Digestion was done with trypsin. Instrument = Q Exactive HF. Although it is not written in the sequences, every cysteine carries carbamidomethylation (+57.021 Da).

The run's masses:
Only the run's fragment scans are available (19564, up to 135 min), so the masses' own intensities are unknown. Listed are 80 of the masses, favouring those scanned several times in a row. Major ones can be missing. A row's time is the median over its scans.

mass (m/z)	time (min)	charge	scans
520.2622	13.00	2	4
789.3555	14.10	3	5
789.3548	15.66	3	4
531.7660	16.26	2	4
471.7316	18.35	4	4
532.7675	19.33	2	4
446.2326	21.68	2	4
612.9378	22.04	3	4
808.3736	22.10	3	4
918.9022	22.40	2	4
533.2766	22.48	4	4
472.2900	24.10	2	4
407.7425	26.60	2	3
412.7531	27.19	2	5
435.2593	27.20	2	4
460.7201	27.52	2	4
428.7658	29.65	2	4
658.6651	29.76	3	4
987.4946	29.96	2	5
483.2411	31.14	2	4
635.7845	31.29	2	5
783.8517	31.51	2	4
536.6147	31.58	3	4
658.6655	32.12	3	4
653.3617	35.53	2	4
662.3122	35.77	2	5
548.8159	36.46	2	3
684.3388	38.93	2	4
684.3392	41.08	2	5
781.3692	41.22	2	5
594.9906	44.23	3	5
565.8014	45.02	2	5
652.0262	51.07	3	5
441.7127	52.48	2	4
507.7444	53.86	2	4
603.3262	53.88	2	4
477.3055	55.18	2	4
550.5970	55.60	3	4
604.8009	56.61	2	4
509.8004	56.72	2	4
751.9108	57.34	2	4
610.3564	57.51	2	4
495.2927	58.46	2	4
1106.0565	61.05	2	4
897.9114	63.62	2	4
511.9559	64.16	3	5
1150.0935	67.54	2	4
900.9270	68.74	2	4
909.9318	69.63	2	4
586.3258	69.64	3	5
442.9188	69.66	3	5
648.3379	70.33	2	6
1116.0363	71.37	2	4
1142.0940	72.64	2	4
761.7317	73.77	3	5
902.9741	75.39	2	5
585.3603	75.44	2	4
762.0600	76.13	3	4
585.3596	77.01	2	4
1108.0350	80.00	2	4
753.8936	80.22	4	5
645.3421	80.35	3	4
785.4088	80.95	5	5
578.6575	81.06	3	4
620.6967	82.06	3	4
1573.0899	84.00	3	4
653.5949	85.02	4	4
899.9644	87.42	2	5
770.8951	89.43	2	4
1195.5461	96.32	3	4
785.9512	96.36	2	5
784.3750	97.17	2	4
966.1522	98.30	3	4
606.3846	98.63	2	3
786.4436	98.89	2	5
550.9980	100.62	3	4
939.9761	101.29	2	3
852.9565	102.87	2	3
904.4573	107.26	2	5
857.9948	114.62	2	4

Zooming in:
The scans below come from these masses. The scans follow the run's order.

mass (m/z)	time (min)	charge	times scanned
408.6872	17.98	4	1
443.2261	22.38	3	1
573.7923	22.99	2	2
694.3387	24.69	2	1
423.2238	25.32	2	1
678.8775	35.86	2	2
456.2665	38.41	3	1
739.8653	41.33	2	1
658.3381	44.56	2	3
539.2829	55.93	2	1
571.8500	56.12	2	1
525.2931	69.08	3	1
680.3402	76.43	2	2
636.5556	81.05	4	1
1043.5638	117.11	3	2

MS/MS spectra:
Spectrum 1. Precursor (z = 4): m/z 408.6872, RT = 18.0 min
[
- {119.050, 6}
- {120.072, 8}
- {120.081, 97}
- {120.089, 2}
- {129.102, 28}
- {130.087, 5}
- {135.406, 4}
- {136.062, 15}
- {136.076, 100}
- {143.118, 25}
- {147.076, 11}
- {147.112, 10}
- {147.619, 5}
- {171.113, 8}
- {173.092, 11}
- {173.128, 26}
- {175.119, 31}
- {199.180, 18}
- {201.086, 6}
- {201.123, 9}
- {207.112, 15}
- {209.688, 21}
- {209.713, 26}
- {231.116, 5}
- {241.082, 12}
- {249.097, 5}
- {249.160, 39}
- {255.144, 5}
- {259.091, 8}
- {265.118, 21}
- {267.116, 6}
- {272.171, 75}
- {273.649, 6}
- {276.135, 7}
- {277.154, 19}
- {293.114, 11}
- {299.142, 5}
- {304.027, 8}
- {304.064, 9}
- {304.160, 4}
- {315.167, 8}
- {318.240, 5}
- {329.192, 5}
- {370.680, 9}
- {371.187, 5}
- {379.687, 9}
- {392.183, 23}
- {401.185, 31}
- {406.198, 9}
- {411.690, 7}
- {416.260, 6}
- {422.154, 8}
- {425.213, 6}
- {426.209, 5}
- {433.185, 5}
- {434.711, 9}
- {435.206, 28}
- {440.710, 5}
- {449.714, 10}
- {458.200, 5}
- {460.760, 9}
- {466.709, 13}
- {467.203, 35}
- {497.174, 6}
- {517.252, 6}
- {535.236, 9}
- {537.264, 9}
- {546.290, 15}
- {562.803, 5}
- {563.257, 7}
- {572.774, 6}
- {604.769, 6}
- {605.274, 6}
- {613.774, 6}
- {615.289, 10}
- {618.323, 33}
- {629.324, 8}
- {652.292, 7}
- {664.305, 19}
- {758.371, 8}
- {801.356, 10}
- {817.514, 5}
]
Candidates:
#1 LYEEFQEM[Oxidation]HHPR (0.99)
Annotated peaks: 120.081 is immonium F, 136.076 is immonium Y, 175.119 is y1, 241.082 is EE-18 internal, 249.160 is a2, 255.144 is y2-17, 259.091 is EE internal, 265.118 is YE-28 internal, 272.171 is y2, 273.649 is y4^2, 276.135 is FQ internal, 277.154 is b2, 293.114 is YE internal, 379.687 is y6-64^2, 406.198 is b3, 411.690 is y6^2, 422.154 is YEE internal, 466.709 is y7-18^2, 467.203 is y7-17^2, 535.236 is b4, 546.290 is y4, 604.769 is y9-18^2, 605.274 is y9-18^2 M+1, 613.774 is y9^2, 629.324 is y5-64, 664.305 is b5-18, 758.371 is y6-64

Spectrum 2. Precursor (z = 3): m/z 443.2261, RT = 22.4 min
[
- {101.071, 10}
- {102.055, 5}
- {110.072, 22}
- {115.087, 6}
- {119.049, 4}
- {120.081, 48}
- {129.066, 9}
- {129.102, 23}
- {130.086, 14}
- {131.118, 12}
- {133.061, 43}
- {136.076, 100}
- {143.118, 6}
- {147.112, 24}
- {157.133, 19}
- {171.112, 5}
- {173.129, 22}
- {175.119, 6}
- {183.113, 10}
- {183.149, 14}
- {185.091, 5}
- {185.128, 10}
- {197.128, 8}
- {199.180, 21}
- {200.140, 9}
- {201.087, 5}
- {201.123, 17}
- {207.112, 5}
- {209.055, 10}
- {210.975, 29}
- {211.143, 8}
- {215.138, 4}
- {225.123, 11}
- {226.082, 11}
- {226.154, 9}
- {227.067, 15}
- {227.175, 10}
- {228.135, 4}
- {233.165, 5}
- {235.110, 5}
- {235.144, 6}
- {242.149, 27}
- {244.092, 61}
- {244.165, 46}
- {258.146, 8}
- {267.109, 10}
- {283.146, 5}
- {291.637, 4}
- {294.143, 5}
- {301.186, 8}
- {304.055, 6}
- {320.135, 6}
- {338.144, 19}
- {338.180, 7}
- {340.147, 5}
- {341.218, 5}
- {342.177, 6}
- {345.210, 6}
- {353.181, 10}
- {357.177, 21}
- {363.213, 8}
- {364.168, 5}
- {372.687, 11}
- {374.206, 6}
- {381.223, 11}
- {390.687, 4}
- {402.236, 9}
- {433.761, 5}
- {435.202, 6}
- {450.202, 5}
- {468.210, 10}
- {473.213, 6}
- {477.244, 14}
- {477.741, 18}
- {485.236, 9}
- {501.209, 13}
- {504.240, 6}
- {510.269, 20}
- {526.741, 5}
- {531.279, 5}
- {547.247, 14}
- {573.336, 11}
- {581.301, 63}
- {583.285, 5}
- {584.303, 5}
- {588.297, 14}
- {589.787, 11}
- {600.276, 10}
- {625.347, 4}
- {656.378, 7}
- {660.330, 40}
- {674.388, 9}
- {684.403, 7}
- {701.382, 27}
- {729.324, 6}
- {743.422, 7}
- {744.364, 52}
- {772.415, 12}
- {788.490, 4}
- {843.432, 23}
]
Candidates:
#1 DQLQVYAEHPK (0.99)
Annotated peaks: 101.071 is immonium Q, 102.055 is immonium E, 110.072 is immonium H, 129.102 is y1-18, 130.086 is y1-17, 136.076 is immonium Y, 147.112 is y1, 200.140 is QV-28 internal, 201.087 is AE internal, 226.082 is b2-18, 226.154 is y2-18, 227.067 is b2-17, 228.135 is QV internal, 242.149 is QL internal, 244.092 is b2, 244.165 is y2, 267.109 is EH internal, 320.135 is AEH-18 internal, 338.144 is AEH internal, 340.147 is b3-17, 341.218 is LQV internal, 357.177 is b3, 363.213 is y3-18, 364.168 is y6-17^2, 372.687 is y6^2, 381.223 is y3, 468.210 is b4-17, 477.244 is y8-18^2, 477.741 is y8-17^2, 485.236 is b4, 501.209 is YAEH internal, 510.269 is y4, 581.301 is y5, 584.303 is b5, 744.364 is y6, 843.432 is y7

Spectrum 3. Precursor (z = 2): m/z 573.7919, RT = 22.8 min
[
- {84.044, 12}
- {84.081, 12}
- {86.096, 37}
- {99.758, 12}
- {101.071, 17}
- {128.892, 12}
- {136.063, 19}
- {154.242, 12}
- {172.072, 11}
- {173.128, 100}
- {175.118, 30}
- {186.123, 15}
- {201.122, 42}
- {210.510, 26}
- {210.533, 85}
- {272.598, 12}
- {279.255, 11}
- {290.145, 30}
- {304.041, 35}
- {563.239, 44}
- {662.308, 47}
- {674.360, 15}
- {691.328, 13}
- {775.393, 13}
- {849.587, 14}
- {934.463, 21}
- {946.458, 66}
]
Candidates:
#1 TVGNIVTGDDR (0.99)
Annotated peaks: 86.096 is immonium L/I, 172.072 is GN internal, 173.128 is a2, 175.118 is y1, 201.122 is b2, 290.145 is y2, 563.239 is y5, 662.308 is y6, 775.393 is y7, 946.458 is y9

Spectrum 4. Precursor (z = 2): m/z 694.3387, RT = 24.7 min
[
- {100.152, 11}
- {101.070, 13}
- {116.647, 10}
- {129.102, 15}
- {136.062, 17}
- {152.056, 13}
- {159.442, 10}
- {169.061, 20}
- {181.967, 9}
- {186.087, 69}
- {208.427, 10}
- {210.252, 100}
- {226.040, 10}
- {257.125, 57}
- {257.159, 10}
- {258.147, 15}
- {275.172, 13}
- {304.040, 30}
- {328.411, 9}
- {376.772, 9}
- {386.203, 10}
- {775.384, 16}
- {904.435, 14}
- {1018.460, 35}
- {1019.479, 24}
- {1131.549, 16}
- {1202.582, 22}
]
Candidates:
#1 GQALNEEELEQK (0.99)
Annotated peaks: 101.070 is immonium Q, 129.102 is y1-18, 169.061 is b2-17, 186.087 is b2, 257.125 is b3, 257.159 is y2-18, 258.147 is y2-17, 275.172 is y2, 386.203 is y3-18, 775.384 is y6, 904.435 is y7, 1018.460 is y8, 1131.549 is y9, 1202.582 is y10

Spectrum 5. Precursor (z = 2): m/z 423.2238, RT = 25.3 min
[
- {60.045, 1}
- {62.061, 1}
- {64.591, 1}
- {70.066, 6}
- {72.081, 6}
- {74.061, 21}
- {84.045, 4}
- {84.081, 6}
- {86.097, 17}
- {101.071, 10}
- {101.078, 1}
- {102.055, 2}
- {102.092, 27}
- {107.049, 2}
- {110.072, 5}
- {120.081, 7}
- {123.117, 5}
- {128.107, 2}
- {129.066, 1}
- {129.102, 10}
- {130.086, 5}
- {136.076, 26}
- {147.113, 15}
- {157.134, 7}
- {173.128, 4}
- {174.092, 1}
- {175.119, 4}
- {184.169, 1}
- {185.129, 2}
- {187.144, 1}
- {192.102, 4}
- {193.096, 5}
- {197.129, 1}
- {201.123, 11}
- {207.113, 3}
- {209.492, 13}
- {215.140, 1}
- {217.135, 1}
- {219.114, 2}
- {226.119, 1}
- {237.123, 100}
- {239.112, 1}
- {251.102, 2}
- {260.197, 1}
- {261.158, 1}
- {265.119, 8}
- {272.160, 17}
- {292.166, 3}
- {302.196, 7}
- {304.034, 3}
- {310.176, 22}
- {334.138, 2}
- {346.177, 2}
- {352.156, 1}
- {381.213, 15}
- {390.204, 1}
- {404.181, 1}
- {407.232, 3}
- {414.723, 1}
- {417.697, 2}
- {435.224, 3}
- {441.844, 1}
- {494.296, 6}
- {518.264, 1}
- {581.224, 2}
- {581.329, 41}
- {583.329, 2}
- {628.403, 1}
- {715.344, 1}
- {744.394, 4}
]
Candidates:
#1 TYSLAYK (0.99)
Annotated peaks: 60.045 is immonium S, 74.061 is a1, 84.081 is immonium K-17, 86.097 is immonium L/I, 129.102 is y1-18, 130.086 is y1-17, 136.076 is immonium Y, 147.113 is y1, 157.134 is LA-28 internal, 173.128 is SL-28 internal, 185.129 is LA internal, 201.123 is SL internal, 237.123 is a2, 251.102 is YS internal, 265.119 is b2, 272.160 is SLA internal, 292.166 is y2-18, 310.176 is y2, 334.138 is b3-18, 381.213 is y3, 435.224 is YSLA internal, 494.296 is y4, 518.264 is b5-18, 581.329 is y5, 744.394 is y6

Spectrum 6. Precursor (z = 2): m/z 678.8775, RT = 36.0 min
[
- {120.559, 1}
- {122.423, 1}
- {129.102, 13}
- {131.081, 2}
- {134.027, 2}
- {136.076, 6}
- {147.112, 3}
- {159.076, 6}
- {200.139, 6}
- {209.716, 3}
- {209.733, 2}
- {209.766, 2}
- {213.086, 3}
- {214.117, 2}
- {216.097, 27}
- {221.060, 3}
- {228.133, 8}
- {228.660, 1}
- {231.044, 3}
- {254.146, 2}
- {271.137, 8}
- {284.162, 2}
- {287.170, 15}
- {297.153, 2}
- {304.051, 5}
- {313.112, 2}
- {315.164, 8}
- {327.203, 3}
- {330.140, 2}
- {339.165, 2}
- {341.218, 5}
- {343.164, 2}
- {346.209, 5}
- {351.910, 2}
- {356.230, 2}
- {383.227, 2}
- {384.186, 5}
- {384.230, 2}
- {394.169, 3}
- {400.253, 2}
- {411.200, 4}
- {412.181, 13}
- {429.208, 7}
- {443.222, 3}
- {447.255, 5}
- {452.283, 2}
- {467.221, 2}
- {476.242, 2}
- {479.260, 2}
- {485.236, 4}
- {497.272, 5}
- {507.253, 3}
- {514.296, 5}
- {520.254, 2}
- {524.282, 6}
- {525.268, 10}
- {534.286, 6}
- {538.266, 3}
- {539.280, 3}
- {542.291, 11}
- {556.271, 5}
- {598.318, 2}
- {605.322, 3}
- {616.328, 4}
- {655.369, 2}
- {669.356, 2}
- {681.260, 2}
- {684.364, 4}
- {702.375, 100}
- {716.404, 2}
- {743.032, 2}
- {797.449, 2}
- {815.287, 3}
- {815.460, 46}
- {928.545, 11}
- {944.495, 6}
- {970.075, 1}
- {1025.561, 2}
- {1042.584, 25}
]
Candidates:
#1 SAGVNIIPASTGAAK (0.99)
Annotated peaks: 129.102 is y1-18, 131.081 is a2, 147.112 is y1, 159.076 is b2, 200.139 is y2-18, 214.117 is VN internal, 216.097 is b3, 228.133 is NI internal, 271.137 is GVN internal, 287.170 is a4, 297.153 is b4-18, 315.164 is b4, 327.203 is VNI internal, 341.218 is NII internal, 346.209 is y4, 411.200 is b5-18, 412.181 is b5-17, 429.208 is b5, 447.255 is y5, 485.236 is PASTGA internal, 514.296 is a6, 524.282 is b6-18, 525.268 is b6-17, 534.286 is y6, 542.291 is b6, 605.322 is y7, 655.369 is b7, 684.364 is y8-18, 702.375 is y8, 797.449 is y9-18, 815.460 is y9, 928.545 is y10, 1025.561 is y11-17, 1042.584 is y11

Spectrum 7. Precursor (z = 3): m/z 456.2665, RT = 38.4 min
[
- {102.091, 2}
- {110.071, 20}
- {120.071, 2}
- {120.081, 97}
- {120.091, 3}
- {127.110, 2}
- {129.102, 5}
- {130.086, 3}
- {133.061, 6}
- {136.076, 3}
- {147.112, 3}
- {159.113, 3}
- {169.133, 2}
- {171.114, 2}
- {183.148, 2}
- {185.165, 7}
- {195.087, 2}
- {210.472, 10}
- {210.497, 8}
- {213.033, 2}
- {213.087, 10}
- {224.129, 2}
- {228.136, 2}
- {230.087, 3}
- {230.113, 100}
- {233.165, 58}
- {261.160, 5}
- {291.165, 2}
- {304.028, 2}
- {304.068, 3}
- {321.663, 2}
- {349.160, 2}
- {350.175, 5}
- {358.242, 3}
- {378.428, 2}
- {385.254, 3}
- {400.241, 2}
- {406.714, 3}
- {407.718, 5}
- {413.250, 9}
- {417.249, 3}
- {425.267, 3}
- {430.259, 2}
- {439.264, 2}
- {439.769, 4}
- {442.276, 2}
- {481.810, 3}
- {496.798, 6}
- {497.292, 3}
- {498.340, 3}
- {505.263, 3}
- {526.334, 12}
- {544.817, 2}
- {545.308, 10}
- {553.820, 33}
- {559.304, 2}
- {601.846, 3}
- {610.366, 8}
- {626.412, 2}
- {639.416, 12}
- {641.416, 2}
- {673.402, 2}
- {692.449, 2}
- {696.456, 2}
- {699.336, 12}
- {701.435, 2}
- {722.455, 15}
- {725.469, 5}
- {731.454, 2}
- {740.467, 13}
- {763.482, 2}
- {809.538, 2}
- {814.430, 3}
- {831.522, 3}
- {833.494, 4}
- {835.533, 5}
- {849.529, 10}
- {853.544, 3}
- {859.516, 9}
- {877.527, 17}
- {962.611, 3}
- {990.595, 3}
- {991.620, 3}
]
Candidates:
#1 FLGGTTRLFGGLK (0.90)
Annotated peaks: 120.081 is immonium F, 129.102 is y1-18, 130.086 is y1-17, 147.112 is y1, 159.113 is y3^2, 228.136 is LGG internal, 233.165 is a2, 261.160 is b2, 496.798 is y9^2, 544.817 is y11-18^2, 545.308 is y11-17^2, 553.820 is y11^2, 610.366 is y12^2

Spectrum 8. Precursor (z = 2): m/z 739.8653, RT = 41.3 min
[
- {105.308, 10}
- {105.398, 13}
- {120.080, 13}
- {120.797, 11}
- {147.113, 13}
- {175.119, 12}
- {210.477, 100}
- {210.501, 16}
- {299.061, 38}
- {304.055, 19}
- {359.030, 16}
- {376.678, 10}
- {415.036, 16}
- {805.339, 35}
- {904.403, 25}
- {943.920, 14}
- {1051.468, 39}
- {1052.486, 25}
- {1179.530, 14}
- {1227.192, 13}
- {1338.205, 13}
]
Candidates:
#1 VSIQFVNGEDQSR (0.90)
Annotated peaks: 120.080 is immonium F, 175.119 is y1, 805.339 is y7, 904.403 is y8, 1051.468 is y9, 1179.530 is y10

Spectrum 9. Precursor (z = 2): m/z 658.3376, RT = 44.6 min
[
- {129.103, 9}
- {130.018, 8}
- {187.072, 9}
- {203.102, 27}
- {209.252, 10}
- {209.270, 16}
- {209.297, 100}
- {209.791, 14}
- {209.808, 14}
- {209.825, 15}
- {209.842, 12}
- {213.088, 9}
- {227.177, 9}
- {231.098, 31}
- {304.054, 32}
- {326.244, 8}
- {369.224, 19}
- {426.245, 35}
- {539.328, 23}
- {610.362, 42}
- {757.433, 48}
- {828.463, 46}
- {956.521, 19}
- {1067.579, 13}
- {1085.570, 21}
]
Candidates:
#1 TEEQAFALGPPR (0.99)
Annotated peaks: 203.102 is a2, 213.088 is b2-18, 231.098 is b2, 369.224 is y3, 426.245 is y4, 539.328 is y5, 610.362 is y6, 757.433 is y7, 828.463 is y8, 956.521 is y9, 1085.570 is y10

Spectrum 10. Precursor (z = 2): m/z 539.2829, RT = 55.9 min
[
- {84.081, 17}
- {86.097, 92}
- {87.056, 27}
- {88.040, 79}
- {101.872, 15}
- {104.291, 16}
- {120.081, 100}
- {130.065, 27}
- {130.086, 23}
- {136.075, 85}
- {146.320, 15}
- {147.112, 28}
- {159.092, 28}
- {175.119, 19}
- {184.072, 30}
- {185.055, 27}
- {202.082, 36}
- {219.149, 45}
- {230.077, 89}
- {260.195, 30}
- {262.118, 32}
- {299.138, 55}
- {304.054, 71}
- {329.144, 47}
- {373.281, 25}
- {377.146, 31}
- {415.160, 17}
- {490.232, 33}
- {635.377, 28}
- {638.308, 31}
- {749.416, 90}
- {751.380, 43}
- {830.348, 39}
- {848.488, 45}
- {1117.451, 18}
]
Candidates:
#1 NDVNFDLIK (0.99)
Annotated peaks: 84.081 is immonium K-17, 86.097 is immonium L/I, 87.056 is a1, 88.040 is immonium D, 120.081 is immonium F, 130.086 is y1-17, 147.112 is y1, 202.082 is a2, 230.077 is b2, 260.195 is y2, 262.118 is NF internal, 329.144 is b3, 373.281 is y3, 377.146 is NFD internal, 490.232 is NFDL internal, 635.377 is y5, 749.416 is y6, 848.488 is y7

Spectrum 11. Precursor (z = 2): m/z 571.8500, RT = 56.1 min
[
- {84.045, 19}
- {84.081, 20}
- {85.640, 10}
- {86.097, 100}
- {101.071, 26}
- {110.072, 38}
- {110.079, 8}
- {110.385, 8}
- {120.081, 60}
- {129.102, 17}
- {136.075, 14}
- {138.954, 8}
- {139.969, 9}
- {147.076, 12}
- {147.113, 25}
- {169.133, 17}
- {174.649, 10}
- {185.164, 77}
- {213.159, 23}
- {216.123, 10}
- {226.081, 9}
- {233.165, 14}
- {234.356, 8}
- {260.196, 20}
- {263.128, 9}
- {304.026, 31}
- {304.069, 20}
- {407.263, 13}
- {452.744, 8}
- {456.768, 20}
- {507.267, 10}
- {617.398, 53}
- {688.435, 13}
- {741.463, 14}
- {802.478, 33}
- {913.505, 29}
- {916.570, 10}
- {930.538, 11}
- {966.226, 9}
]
Candidates:
#1 LVQNAPLFLK (0.99)
Annotated peaks: 84.045 is immonium Q-17, 84.081 is immonium K-17, 86.097 is immonium L/I, 101.071 is immonium Q, 120.081 is immonium F, 129.102 is y1-18, 147.113 is y1, 185.164 is a2, 213.159 is b2, 260.196 is y2, 407.263 is y3, 617.398 is y5, 688.435 is y6, 802.478 is y7, 913.505 is y8-17, 930.538 is y8

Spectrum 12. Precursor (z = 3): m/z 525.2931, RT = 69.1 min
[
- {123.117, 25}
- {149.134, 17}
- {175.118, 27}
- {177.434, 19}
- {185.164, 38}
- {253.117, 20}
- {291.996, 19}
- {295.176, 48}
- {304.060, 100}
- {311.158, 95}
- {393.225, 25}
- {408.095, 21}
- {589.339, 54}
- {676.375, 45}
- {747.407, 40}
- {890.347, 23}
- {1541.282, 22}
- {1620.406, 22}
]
Candidates:
#1 LVELDTGVASPVFAR (0.90)
Annotated peaks: 175.118 is y1, 185.164 is a2, 295.176 is y5^2, 393.225 is y3, 589.339 is y5, 676.375 is y6, 747.407 is y7

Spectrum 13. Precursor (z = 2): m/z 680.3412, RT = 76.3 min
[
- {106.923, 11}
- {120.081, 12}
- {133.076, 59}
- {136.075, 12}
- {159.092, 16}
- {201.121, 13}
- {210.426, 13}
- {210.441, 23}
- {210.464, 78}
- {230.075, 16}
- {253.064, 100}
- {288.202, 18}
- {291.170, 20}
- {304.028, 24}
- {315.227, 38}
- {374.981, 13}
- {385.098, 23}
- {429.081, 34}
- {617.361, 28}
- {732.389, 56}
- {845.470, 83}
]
Candidates:
#1 DNDGLLDLSEIR (0.90)
Annotated peaks: 230.075 is b2, 288.202 is y2, 385.098 is b4-17, 617.361 is y5, 732.389 is y6, 845.470 is y7

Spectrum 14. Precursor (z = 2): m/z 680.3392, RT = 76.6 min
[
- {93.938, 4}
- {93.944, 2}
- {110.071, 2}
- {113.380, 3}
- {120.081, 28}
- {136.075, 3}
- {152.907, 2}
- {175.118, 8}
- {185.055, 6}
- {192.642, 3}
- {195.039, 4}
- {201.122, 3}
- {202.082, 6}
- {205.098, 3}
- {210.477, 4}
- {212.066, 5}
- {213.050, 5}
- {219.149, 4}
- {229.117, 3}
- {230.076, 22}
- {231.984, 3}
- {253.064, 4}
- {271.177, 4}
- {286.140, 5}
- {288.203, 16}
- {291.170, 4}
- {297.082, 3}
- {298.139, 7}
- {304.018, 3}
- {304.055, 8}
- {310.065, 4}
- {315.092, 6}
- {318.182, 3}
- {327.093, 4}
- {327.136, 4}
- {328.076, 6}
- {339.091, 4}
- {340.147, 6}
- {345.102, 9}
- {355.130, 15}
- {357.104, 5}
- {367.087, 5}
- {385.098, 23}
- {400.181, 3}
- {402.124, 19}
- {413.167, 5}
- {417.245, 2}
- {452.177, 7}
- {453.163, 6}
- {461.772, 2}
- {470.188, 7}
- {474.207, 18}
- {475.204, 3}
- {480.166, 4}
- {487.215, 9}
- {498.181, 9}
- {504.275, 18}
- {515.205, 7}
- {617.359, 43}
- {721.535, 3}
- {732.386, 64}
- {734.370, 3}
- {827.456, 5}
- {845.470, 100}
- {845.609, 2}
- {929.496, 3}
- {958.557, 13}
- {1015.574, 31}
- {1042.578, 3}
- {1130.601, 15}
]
The same precursor as scan 13 and at about the same time. Recurring here: that scan's b2, y2, y5, y6 and y7.
Candidates:
#1 DNDGLLDLSEIR (0.99)
Annotated peaks: 175.118 is y1, 201.122 is LS internal, 202.082 is a2, 212.066 is b2-18, 213.050 is b2-17, 229.117 is LD internal, 230.076 is b2, 271.177 is y2-17, 286.140 is DGL internal, 288.203 is y2, 327.093 is b3-18, 328.076 is b3-17, 345.102 is b3, 385.098 is b4-17, 400.181 is NDGL internal, 402.124 is b4, 417.245 is y3, 487.215 is a5, 498.181 is b5-17, 504.275 is y4, 515.205 is b5, 617.359 is y5, 732.386 is y6, 827.456 is y7-18, 845.470 is y7, 958.557 is y8, 1015.574 is y9, 1130.601 is y10

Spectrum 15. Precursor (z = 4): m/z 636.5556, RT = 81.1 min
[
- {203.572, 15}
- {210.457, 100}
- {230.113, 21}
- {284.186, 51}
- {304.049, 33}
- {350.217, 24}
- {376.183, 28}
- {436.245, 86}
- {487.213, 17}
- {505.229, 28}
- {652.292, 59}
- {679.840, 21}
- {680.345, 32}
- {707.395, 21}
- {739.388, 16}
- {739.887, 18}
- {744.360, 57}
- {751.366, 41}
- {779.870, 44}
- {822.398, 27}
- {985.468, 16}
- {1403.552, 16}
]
Candidates:
#1 LVHLSEAEHDLNEAYAVFENDK (0.90)
Annotated peaks: 350.217 is b3, 376.183 is y3, 487.213 is y4-18, 505.229 is y4, 652.292 is y5, 679.840 is b12^2, 680.345 is b18^3, 744.360 is b13^2, 751.366 is y6, 779.870 is b14^2, 822.398 is y7, 985.468 is y8

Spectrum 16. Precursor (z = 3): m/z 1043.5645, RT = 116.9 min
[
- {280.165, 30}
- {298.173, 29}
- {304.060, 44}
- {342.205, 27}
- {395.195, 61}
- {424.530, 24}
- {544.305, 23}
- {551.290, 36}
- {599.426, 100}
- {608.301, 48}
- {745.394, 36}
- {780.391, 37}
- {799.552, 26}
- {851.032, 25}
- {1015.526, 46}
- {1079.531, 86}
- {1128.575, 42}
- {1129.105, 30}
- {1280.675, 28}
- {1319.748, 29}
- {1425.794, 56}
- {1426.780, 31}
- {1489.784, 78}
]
Candidates:
#1 GVTSSQVQDLLLLDVAPLSLGLETAGGVM[Oxidation]TK (0.60)
#2 none of these (0.40)
Annotated peaks: 280.165 is PLS-18 internal, 298.173 is PLS internal, 395.195 is y3, 544.305 is y6-64, 551.290 is y5, 608.301 is y6, 745.394 is y15^2, 780.391 is y8, 1079.531 is y11, 1128.575 is b11, 1489.784 is y15

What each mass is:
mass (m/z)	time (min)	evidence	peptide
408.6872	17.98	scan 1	LYEEFQEM[Oxidation]HHPR
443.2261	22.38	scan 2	DQLQVYAEHPK
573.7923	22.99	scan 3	TVGNIVTGDDR
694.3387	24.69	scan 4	GQALNEEELEQK
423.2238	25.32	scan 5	TYSLAYK
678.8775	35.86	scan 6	SAGVNIIPASTGAAK
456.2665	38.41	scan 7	FLGGTTRLFGGLK
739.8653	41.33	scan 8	VSIQFVNGEDQSR
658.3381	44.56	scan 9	TEEQAFALGPPR
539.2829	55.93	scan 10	NDVNFDLIK
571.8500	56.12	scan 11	LVQNAPLFLK
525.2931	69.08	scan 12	LVELDTGVASPVFAR
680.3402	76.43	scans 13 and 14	DNDGLLDLSEIR
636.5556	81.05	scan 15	LVHLSEAEHDLNEAYAVFENDK
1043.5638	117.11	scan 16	GVTSSQVQDLLLLDVAPLSLGLETAGGVM[Oxidation]TK (uncertain)